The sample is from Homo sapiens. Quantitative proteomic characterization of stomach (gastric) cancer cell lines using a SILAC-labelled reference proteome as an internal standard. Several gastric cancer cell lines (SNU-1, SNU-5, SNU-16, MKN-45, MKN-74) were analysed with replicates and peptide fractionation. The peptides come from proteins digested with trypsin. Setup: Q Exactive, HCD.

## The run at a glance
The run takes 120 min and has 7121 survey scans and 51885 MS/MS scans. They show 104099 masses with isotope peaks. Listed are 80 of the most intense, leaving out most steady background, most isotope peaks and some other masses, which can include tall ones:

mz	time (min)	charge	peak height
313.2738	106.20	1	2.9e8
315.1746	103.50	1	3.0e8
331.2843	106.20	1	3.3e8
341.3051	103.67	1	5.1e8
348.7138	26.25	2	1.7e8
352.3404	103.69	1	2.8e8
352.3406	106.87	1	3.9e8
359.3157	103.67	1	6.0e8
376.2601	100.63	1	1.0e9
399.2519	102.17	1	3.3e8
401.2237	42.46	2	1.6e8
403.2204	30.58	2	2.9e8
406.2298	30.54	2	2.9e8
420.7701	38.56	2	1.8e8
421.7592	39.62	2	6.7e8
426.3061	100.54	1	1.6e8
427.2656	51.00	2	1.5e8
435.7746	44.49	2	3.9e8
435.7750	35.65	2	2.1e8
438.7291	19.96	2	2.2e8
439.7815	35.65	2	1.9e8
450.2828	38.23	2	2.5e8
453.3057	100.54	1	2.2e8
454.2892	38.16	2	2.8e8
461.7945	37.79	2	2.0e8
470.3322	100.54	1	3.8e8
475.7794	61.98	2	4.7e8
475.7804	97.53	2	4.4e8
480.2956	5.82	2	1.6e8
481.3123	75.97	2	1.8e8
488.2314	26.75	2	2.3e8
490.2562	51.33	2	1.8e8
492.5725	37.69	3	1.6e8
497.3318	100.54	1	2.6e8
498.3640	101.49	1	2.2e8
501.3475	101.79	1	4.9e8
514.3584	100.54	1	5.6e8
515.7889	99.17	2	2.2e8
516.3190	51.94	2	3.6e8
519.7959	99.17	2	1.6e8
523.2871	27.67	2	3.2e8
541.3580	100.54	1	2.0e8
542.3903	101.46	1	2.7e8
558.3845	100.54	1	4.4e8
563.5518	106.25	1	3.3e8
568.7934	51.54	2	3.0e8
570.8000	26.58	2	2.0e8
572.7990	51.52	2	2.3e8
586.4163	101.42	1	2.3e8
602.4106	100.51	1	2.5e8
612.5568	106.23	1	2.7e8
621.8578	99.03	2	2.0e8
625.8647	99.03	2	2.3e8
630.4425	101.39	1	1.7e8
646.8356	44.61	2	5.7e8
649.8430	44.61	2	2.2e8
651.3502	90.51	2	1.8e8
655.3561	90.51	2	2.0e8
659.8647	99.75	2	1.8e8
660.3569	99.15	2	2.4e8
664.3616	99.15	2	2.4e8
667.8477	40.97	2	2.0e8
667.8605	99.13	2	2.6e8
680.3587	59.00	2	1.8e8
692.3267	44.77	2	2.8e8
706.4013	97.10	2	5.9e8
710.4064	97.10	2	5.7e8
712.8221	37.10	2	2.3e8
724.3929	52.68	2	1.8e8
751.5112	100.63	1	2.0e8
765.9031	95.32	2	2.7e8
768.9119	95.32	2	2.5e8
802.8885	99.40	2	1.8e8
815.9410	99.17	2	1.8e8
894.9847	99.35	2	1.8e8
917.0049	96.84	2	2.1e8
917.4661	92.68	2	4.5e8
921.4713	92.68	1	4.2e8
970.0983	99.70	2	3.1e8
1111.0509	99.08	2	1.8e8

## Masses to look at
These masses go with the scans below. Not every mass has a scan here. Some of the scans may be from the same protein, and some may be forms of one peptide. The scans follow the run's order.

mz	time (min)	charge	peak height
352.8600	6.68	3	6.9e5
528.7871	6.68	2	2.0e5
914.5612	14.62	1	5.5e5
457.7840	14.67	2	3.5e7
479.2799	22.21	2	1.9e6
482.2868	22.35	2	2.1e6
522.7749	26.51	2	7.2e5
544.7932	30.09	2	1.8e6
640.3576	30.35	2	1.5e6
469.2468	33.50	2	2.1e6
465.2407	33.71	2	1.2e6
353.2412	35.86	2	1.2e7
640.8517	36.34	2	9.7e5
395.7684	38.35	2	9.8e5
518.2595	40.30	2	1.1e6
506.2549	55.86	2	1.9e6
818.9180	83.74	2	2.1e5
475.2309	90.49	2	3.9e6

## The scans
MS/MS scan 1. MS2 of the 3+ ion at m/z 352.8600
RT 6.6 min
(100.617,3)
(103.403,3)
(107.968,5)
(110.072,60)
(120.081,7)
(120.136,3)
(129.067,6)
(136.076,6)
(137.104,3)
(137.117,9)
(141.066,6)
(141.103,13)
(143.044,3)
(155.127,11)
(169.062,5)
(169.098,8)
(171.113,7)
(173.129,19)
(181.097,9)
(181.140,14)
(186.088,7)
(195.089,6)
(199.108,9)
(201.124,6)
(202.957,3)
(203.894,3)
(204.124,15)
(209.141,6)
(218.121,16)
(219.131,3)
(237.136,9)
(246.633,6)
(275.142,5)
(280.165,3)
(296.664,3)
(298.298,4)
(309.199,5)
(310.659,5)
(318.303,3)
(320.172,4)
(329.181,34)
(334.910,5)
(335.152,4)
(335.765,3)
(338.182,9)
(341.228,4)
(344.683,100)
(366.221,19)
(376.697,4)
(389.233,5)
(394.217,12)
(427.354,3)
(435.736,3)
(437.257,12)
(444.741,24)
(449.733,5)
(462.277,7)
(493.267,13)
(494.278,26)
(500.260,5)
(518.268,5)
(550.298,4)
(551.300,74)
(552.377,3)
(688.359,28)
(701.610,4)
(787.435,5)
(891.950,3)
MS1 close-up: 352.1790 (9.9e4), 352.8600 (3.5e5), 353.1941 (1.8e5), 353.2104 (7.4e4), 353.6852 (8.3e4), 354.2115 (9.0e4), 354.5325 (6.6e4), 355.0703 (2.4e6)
Plausible peptides:
1. APTVHGGAGGAR[Label:13C(6)] [confident]
From: Keratin, type I cytoskeletal 23 (KRT23, Q9C075) (or a close relative), a common contaminant
Ion assignments:
110.07	H immonium
129.07	int(GA)
141.10	a2
169.10	b2
171.11	int(PT-28)
173.13	int(TV-28)
181.10	int(PT-18)
181.14	y1
186.09	int(GGA)
195.09	int(HG)
199.11	int(PT)
201.12	int(TV)
209.14	int(VH-28)
219.13	y5(2+)
237.14	int(VH)
309.20	y3
310.66	b7(2+)
320.17	int(TVH-18)
329.18	y11(3+)
338.18	int(TVH)
344.68	y8(2+)
366.22	y4
394.22	y9(2+)
435.74	y10-18(2+)
437.26	y5
444.74	y10(2+)
493.27	y11(2+)
494.28	y6
551.30	y7
688.36	y8
787.44	y9

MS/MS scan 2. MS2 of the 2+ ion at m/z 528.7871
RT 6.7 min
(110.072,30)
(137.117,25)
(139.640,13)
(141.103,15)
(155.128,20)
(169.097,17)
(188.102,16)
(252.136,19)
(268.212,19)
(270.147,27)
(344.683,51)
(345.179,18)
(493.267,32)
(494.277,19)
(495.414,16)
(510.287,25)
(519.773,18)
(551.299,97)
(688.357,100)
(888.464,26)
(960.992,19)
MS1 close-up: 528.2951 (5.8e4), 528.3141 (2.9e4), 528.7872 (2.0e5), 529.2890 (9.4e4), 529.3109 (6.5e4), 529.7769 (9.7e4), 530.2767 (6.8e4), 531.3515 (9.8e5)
The same neutral mass as scan 1, in a different charge state and at about the same time. Recurring here: that scan's b2, y6, y7, y8, y8(2+) and y11(2+).
Plausible peptides:
1. APTVHGGAGGAR[Label:13C(6)] [confident]
From: Keratin, type I cytoskeletal 23 (KRT23, Q9C075) (or a close relative), a common contaminant
Ion assignments:
110.07	H immonium
141.10	a2
169.10	b2
252.14	b3-18
270.15	b3
344.68	y8(2+)
493.27	y11(2+)
494.28	y6
551.30	y7
688.36	y8

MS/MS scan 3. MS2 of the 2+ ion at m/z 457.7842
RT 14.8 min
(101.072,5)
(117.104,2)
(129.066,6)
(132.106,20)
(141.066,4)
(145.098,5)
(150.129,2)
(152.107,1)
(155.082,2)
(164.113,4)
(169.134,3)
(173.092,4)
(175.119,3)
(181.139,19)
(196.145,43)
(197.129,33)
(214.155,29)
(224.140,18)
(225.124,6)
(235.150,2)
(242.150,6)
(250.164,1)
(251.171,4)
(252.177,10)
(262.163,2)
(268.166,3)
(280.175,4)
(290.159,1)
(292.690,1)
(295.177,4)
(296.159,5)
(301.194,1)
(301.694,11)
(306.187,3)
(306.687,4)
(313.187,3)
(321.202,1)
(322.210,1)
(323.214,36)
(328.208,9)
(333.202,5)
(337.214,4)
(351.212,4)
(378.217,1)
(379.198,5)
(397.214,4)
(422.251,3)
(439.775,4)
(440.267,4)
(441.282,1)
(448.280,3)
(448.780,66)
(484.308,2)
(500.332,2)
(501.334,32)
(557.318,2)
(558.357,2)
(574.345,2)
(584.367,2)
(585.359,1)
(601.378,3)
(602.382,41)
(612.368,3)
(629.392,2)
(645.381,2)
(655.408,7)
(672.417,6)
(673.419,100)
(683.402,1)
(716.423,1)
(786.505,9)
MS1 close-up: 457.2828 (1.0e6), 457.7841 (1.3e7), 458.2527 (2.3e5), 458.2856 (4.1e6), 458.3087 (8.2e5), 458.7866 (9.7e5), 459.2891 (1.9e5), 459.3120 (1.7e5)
Plausible peptides:
1. QIAKLWR [probable]
From: Histone-lysine N-methyltransferase 2C (KMT2C, Q8NEZ4)
Ion assignments:
101.07	a1
175.12	y1
214.16	a2
224.14	b2-18
225.12	b2-17
242.15	b2
295.18	b3-18
296.16	b3-17
301.69	y4(2+)
313.19	b3
337.21	y5(2+)
441.28	b4
448.78	prec-18(2+)
584.37	y4-18
585.36	y4-17
602.38	y4
673.42	y5
786.51	y6

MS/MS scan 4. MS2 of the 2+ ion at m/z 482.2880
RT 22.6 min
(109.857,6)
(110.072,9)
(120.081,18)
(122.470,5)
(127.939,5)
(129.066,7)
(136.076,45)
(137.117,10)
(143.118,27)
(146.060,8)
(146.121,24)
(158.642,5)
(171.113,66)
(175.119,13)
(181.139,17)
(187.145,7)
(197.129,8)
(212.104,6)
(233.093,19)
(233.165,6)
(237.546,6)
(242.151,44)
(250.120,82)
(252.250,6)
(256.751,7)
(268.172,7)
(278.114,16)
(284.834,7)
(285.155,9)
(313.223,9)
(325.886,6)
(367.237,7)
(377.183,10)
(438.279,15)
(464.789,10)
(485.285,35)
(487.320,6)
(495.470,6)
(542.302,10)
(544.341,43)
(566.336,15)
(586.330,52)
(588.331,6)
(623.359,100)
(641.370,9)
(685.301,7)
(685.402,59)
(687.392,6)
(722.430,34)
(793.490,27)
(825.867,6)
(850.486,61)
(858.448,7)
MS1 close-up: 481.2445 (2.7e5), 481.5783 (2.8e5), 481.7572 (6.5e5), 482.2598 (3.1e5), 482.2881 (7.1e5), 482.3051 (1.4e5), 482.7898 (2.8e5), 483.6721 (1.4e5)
Plausible peptides:
1. IGAVGQAVSR[Label:13C(6)] [confident]
From: SUN domain-containing protein 1 (SUN1, O94901)
Ion assignments:
143.12	a2
171.11	b2
181.14	y1
242.15	b3
268.17	y2
285.16	int(VGQ)
367.24	y3
438.28	y4
566.34	y5
623.36	y6
722.43	y7
850.49	y9

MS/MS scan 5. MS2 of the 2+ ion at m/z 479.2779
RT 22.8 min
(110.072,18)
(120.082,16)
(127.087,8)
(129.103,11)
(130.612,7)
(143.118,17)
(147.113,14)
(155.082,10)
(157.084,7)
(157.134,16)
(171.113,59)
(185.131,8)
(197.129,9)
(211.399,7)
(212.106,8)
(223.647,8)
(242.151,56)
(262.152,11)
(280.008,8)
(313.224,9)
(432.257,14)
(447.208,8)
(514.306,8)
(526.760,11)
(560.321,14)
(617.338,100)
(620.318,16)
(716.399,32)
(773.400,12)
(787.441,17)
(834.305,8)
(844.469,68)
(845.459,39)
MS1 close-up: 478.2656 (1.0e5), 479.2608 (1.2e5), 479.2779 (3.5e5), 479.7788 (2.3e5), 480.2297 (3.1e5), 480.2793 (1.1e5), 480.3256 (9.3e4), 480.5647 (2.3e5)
Relative to scan 4, the neutral mass is about 6.02 Da lighter. Recurring here: scan 4's b2 and b3. Moved by the same mass: scan 4's y2 to 262.15, y4 to 432.26, y5 to 560.32, y6 to 617.34, y7 to 716.40.
Plausible peptides:
1. IGAVGQAVSR [confident]
From: SUN domain-containing protein 1 (SUN1, O94901)
Ion assignments:
143.12	a2
171.11	b2
242.15	b3
262.15	y2
432.26	y4
560.32	y5
617.34	y6
716.40	y7
787.44	y8
844.47	y9

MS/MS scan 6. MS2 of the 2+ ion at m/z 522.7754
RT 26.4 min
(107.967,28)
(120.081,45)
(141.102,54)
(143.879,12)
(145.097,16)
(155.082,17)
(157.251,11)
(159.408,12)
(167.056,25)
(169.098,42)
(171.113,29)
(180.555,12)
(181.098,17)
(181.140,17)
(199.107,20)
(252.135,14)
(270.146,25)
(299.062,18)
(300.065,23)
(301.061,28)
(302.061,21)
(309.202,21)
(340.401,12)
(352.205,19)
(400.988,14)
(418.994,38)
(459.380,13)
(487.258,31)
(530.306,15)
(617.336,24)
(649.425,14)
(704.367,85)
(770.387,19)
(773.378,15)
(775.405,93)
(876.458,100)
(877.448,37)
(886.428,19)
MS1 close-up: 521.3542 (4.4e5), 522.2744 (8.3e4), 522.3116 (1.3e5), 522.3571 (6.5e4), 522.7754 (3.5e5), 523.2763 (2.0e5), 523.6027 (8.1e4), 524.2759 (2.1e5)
Plausible peptides:
1. APTASSFTTR[Label:13C(6)] [confident]
From: Arf-GAP with SH3 domain, ANK repeat and PH domain-containing protein 2 (ASAP2, O43150)
Ion assignments:
120.08	F immonium
141.10	a2
169.10	b2
171.11	int(PT-28)
181.10	int(PT-18)
181.14	y1
199.11	int(PT)
252.14	b3-18
270.15	b3
487.26	y9(2+)
530.31	y4
617.34	y5
704.37	y6
775.41	y7
876.46	y8

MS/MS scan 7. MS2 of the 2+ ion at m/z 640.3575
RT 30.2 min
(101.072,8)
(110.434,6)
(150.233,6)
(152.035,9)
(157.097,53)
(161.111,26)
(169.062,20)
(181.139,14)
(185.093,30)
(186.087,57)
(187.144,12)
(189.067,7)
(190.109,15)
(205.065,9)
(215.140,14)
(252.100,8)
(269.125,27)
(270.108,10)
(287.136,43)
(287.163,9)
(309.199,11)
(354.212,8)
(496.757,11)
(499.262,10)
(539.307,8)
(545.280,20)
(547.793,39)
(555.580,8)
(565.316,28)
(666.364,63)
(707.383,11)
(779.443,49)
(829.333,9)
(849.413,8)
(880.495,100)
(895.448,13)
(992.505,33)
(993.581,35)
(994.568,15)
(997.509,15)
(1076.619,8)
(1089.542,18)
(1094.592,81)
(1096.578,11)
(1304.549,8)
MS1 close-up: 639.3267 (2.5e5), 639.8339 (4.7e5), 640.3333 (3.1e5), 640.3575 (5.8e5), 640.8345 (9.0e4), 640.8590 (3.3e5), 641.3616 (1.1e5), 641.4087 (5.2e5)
Plausible peptides:
1. GQTLTLTQQQR[Label:13C(6)] [confident]
From: Calcium-transporting ATPase type 2C member 1 (ATP2C1, P98194)
Ion assignments:
101.07	Q immonium
169.06	b2-17
181.14	y1
186.09	b2
187.14	int(TL-28)
215.14	int(TL)
269.13	b3-18
270.11	b3-17
287.14	b3
309.20	y2
539.31	y9-17(2+)
565.32	y4
666.36	y5
779.44	y6
880.50	y7
993.58	y8
1076.62	y9-18

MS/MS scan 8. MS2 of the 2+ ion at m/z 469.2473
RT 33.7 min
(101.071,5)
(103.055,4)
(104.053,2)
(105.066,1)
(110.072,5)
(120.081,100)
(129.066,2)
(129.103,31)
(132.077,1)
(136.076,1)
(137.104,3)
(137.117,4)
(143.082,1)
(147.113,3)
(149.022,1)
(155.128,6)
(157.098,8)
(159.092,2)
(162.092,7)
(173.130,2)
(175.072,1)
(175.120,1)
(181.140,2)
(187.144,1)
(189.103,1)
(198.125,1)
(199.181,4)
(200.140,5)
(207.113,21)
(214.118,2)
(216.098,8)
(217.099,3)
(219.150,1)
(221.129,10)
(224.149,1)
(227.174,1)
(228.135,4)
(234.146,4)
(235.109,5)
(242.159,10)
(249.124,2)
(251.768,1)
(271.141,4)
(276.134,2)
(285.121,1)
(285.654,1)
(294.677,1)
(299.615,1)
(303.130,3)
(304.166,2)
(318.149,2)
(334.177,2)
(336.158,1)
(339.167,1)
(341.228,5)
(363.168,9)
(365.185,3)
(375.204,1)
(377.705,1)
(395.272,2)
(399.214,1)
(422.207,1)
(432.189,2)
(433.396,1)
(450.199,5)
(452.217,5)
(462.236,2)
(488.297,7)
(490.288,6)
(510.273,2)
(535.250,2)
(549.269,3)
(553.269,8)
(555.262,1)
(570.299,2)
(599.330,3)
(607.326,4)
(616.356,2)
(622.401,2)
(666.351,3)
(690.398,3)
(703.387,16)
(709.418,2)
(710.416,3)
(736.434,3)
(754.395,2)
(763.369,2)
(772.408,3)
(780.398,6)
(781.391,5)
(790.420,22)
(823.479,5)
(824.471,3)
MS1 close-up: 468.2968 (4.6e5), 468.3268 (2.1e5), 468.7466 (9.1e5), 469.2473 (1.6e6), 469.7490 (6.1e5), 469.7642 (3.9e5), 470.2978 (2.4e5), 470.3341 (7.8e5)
Plausible peptides:
1. FSSQFVSK[Label:13C(6)15N(2)] [confident]
From: SUN domain-containing protein 1 (SUN1, O94901)
Ion assignments:
101.07	Q immonium
120.08	F immonium
137.12	y1-18
155.13	y1
175.07	int(SS)
207.11	a2
216.10	int(SQ)
217.10	b2-18
224.15	y2-18
235.11	b2
242.16	y2
276.13	int(QF)
285.12	int(SSQ-18)
303.13	int(SSQ)
334.18	int(FVS)
341.23	y3
363.17	int(SQF)
375.20	int(QFV)
422.21	a4
432.19	b4-18
450.20	b4
462.24	int(SQFV)
488.30	y4
599.33	y5-17
616.36	y5
703.39	y6
772.41	y7-18
790.42	y7

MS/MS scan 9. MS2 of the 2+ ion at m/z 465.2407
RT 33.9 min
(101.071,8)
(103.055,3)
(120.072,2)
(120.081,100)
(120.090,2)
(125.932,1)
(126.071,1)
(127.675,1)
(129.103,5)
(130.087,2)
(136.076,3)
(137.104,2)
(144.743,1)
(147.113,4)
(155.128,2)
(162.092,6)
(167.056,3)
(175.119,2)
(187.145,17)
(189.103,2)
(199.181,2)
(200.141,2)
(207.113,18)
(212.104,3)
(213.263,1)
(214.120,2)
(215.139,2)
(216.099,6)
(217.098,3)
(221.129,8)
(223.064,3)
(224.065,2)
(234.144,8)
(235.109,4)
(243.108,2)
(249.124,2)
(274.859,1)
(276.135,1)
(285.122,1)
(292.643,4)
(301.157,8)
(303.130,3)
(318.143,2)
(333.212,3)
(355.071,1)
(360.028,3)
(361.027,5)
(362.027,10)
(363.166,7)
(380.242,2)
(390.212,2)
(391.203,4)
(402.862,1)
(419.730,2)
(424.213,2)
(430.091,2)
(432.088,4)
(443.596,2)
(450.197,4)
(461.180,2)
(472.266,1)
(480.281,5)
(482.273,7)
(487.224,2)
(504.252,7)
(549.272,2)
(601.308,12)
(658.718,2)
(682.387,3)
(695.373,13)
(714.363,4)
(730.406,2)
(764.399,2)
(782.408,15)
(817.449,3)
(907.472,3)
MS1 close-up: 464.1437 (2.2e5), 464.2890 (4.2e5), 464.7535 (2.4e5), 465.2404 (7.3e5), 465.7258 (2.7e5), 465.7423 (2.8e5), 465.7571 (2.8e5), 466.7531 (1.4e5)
Relative to scan 8, the neutral mass is about 8.01 Da lighter. Shared peaks include that scan's b2 and b4. Shifted by that mass: that scan's y1 to 147.11, y2 to 234.14, y3 to 333.21, y4 to 480.28, y6 to 695.37.
Plausible peptides:
1. FSSQFVSK [confident]
From: SUN domain-containing protein 1 (SUN1, O94901)
Ion assignments:
101.07	Q immonium
120.08	F immonium
129.10	y1-18
130.09	y1-17
147.11	y1
207.11	a2
216.10	int(SQ)
217.10	b2-18
234.14	y2
235.11	b2
276.14	int(QF)
285.12	int(SSQ-18)
303.13	int(SSQ)
333.21	y3
363.17	int(SQF)
450.20	b4
480.28	y4
695.37	y6
764.40	y7-18
782.41	y7

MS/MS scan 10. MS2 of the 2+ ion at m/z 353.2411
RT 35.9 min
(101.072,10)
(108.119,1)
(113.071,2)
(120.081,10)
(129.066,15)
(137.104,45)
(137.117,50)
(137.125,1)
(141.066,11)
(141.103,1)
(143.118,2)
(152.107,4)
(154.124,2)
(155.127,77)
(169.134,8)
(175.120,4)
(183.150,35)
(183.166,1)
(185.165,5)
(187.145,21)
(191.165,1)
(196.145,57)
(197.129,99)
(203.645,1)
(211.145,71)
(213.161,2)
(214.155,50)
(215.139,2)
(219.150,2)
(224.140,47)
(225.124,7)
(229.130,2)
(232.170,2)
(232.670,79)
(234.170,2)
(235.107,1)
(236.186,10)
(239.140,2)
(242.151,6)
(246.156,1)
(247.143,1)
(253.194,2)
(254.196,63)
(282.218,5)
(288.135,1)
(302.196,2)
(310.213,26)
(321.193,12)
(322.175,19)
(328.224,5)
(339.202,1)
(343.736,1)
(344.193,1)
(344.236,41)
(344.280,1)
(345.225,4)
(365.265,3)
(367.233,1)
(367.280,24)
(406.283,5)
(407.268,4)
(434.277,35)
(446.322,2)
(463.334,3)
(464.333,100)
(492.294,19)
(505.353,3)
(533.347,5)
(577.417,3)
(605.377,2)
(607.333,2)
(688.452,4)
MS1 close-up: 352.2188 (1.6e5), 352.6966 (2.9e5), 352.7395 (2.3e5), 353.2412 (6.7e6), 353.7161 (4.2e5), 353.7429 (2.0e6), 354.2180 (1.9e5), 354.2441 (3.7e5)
Plausible peptides:
1. AGLPVIK[Label:13C(6)15N(2)] [likely]
2. AGLPIVK[Label:13C(6)15N(2)] [unlikely]
These differ by one swap of neighbours.
From: Cardiomyopathy-associated protein 5 (CMYA5, Q8N3K9), if the peptide is right
Ion assignments for the leading candidate:
101.07	a2
129.07	b2
137.12	y1-18
155.13	y1
169.13	int(PV-28)
183.15	int(LP-28)
185.17	int(VI-28)
197.13	int(PV)
211.15	int(LP)
213.16	int(VI)
214.16	a3
224.14	b3-18
232.67	y4(2+)
242.15	b3
310.21	int(LPV)
321.19	b4-18
339.20	b4
344.24	prec-18(2+)
367.23	int(GLPV)
367.28	y3
446.32	y4-18
464.33	y4
533.35	b6-18
577.42	y5

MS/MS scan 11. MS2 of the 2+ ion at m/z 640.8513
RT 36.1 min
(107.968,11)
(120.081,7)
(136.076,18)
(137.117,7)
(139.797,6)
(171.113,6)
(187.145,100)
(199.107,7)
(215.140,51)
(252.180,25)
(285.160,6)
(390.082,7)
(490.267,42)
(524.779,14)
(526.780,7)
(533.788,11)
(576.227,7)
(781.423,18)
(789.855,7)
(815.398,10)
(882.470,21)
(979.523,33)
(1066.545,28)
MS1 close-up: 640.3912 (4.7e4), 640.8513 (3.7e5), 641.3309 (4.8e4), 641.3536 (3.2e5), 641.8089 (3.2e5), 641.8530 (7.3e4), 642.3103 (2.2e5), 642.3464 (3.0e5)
Plausible peptides:
1. TLSPTGNISSAPK[Label:13C(6)15N(2)] [probable]
From: SUN domain-containing protein 1 (SUN1, O94901)
Ion assignments:
137.12	y1-18
171.11	int(PT-28)
187.15	a2
199.11	int(PT)
215.14	b2
252.18	y2
490.27	y10(2+)
524.78	y11-18(2+)
533.79	y11(2+)
781.42	y8
882.47	y9
979.52	y10
1066.55	y11

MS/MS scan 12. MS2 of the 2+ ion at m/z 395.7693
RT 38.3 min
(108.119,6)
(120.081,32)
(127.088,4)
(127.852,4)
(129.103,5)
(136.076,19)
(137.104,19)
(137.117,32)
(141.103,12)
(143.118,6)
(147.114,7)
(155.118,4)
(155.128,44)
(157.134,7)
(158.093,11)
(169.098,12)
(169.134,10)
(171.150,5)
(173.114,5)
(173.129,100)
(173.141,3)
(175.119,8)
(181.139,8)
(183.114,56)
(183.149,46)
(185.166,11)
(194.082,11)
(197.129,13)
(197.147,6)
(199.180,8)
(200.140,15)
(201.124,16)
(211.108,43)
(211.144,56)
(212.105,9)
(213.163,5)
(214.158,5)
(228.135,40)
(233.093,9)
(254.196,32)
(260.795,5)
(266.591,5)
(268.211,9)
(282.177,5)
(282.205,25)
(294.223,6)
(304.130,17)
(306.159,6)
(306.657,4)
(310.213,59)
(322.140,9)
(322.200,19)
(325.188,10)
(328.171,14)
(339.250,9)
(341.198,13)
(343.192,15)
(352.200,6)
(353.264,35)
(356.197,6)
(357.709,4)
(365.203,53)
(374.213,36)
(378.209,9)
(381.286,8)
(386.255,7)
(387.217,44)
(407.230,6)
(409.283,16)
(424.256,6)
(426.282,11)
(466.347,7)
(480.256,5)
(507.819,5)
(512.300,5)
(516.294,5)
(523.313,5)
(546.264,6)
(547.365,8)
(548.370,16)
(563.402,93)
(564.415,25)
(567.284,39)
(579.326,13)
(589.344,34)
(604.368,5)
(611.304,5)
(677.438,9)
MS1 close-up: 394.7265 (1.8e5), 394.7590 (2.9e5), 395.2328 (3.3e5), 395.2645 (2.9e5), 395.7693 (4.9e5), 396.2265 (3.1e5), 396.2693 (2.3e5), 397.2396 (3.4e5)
Plausible peptides:
1. LNPIVVK[Label:13C(6)15N(2)] [confident]
From: Symplekin (SYMPK, Q92797)
Ion assignments:
137.12	y1-18
155.13	y1
200.14	a2
211.11	b2-17
228.14	b2
254.20	y2
282.21	y5(2+)
310.21	int(PIV)
325.19	b3
353.26	y3
409.28	int(PIVV)
424.26	int(NPIV)
466.35	y4
563.40	y5

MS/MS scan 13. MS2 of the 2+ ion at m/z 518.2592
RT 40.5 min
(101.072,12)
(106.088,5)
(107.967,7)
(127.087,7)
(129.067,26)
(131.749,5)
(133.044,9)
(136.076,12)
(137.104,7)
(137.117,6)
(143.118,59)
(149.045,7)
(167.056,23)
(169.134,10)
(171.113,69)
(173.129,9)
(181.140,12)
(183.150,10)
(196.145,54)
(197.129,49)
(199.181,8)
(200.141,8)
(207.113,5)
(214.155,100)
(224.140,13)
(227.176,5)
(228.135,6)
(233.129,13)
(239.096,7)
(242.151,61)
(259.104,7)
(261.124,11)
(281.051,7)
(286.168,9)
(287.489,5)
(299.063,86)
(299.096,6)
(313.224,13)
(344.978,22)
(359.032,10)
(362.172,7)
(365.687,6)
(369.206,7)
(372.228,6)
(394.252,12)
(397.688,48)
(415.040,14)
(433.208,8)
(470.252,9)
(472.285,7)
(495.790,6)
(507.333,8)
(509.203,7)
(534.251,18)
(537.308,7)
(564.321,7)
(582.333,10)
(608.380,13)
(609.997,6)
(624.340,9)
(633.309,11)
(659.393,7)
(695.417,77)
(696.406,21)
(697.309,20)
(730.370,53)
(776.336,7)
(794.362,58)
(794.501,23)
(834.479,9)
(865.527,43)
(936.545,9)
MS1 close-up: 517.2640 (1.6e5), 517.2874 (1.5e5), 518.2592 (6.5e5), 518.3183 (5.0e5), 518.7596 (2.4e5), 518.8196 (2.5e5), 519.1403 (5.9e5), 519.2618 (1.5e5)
Plausible peptides:
1. QIPYTM[Oxidation]MK[Label:13C(6)15N(2)] [probable]
2. QIPYTMM[Oxidation]K[Label:13C(6)15N(2)] [unlikely]
The doubt is over which residue is modified.
From: Solute carrier family 25 member 3 (SLC25A3, Q00325)
Ion assignments for the leading candidate:
101.07	a1
136.08	Y immonium
137.12	y1-18
214.16	a2
224.14	b2-18
242.15	b2
286.17	y2
362.17	int(PYT)
365.69	y6-64(2+)
369.21	y3-64
397.69	y6(2+)
433.21	y3
470.25	y4-64
509.20	int(PYTM[Oxidation])
534.25	y4
697.31	y5
730.37	y6-64
794.36	y6

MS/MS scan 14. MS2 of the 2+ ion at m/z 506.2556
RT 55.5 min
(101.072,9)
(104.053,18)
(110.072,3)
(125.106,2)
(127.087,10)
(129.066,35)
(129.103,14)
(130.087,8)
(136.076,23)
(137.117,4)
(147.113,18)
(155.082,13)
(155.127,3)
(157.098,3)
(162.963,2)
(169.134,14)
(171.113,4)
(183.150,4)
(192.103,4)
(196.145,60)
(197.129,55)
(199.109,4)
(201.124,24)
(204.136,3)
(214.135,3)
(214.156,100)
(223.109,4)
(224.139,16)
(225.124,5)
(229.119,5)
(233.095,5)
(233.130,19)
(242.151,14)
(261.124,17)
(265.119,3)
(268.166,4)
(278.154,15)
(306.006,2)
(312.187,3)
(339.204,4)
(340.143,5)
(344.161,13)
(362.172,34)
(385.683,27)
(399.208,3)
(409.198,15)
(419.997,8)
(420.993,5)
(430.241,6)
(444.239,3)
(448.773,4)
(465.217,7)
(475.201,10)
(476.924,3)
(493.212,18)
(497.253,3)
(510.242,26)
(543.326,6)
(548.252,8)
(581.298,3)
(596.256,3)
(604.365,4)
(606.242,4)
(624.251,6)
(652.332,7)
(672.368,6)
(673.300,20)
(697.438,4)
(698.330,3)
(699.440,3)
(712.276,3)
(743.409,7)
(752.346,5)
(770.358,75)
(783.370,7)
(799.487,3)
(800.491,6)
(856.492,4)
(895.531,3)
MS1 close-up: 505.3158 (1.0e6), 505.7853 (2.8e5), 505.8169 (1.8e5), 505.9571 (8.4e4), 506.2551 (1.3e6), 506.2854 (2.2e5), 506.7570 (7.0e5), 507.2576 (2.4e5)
Compared with scan 13, the neutral mass is about 24.01 Da lighter. Recurring here: scan 13's b2. Moved by the same mass, divided by the ion's charge: that scan's y3 to 409.20, y4 to 510.24, y5 to 673.30, y6 to 770.36, y6(2+) to 385.68.
Plausible peptides:
1. QIPYTMMK [confident]
From: Solute carrier family 25 member 3 (SLC25A3, Q00325)
Ion assignments:
101.07	a1
104.05	M immonium
129.10	y1-18
130.09	y1-17
136.08	Y immonium
147.11	y1
214.16	a2
224.14	b2-18
225.12	b2-17
233.10	int(TM)
242.15	b2
261.12	y2-17
265.12	int(YT)
278.15	y2
339.20	b3
344.16	int(PYT-18)
362.17	int(PYT)
385.68	y6(2+)
409.20	y3
493.21	y4-17
497.25	prec-18(2+)
510.24	y4
624.25	int(PYTMM)
673.30	y5
752.35	y6-18
770.36	y6

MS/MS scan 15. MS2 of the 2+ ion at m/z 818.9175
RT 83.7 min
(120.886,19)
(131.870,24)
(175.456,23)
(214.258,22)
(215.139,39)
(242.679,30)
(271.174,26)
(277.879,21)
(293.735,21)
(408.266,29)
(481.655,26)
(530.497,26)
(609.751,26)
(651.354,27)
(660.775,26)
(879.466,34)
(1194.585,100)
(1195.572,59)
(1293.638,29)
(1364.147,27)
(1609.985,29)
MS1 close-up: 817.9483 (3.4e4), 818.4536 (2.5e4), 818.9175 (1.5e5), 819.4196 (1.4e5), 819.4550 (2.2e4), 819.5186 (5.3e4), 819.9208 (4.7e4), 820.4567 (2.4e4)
Plausible peptides:
1. ELTVSNNDINEAGVR[Label:13C(6)] [probable]
From: Ribonuclease inhibitor (RNH1, P13489)
Ion assignments:
215.14	a2
408.27	y4
651.35	y6
879.47	y8
1194.59	y11

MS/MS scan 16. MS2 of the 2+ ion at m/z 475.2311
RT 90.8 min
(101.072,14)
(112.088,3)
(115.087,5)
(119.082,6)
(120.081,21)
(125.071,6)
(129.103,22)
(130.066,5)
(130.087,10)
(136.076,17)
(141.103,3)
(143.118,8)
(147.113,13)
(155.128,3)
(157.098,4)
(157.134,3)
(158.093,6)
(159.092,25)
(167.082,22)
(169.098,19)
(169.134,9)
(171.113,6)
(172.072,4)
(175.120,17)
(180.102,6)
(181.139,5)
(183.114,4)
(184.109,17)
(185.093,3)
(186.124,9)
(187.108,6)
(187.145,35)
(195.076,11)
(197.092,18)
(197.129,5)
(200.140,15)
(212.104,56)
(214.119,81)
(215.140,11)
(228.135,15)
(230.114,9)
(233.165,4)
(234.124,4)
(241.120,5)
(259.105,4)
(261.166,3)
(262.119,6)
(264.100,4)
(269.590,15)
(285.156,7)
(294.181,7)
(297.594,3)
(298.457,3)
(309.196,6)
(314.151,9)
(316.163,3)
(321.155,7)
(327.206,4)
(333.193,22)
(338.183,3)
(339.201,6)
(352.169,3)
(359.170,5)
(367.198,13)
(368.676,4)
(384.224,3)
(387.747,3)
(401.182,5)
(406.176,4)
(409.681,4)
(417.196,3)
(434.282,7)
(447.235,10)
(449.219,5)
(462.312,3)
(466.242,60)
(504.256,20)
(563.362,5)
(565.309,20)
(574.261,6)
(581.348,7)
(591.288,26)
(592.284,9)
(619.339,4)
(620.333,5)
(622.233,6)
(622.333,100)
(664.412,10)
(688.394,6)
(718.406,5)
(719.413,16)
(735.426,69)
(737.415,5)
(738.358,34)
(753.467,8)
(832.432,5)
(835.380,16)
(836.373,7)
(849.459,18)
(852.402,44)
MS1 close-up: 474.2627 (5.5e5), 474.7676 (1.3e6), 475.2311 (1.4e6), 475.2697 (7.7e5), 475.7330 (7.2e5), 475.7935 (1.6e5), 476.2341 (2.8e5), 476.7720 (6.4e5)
Plausible peptides:
1. PNFSGNWK [confident]
From: Cellular retinoic acid-binding protein 2 (CRABP2, P29373)
Ion assignments:
120.08	F immonium
129.10	y1-18
130.09	y1-17
147.11	y1
159.09	W immonium
184.11	a2
195.08	b2-17
212.10	b2
259.11	int(SGN)
316.16	y2-17
333.19	y2
359.17	b3
447.24	y3
504.26	y4
574.26	y5-17
591.29	y5
738.36	y6
835.38	y7-17
852.40	y7
Another precursor seems to contribute: VNLGVGAYR [z=2] - y1 175.12, b2 214.12, b3 327.21, y2 338.18, b4 384.22, y4 466.24, y5 565.31, y6 622.33, y8 849.46

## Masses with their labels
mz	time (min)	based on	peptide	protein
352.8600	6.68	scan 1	APTVHGGAGGAR[Label:13C(6)]	KRT23 (or a close relative), a contaminant
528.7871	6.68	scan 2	APTVHGGAGGAR[Label:13C(6)]	KRT23 (or a close relative), a contaminant
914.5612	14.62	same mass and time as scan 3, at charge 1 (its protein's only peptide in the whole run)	QIAKLWR	KMT2C (rests on one peptide)
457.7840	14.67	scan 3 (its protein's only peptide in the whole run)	QIAKLWR	KMT2C (rests on one peptide)
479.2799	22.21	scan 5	IGAVGQAVSR	SUN1
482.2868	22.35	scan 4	IGAVGQAVSR[Label:13C(6)]	SUN1
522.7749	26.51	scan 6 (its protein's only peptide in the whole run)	APTASSFTTR[Label:13C(6)]	ASAP2 (rests on one peptide)
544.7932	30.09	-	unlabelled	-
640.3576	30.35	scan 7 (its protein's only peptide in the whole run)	GQTLTLTQQQR[Label:13C(6)]	ATP2C1 (rests on one peptide)
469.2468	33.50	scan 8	FSSQFVSK[Label:13C(6)15N(2)]	SUN1
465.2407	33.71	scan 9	FSSQFVSK	SUN1
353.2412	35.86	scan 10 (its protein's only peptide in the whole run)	AGLPVIK[Label:13C(6)15N(2)] (uncertain)	CMYA5, if the peptide is right (rests on one peptide)
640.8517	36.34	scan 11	TLSPTGNISSAPK[Label:13C(6)15N(2)]	SUN1
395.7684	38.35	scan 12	LNPIVVK[Label:13C(6)15N(2)]	SYMPK
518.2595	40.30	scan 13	QIPYTM[Oxidation]MK[Label:13C(6)15N(2)] (site uncertain)	SLC25A3
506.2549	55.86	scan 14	QIPYTMMK	SLC25A3
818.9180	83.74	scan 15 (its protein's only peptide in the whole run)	ELTVSNNDINEAGVR[Label:13C(6)]	RNH1 (rests on one peptide)
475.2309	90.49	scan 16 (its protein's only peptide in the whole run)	PNFSGNWK	CRABP2 (rests on one peptide)

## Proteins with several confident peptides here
- Scans 4, 5, 8, 9 and 11: 3 peptides of SUN domain-containing protein 1 (SUN1, O94901). These scans cover residues 230-239, 537-544 and 699-711 of its 785 residues.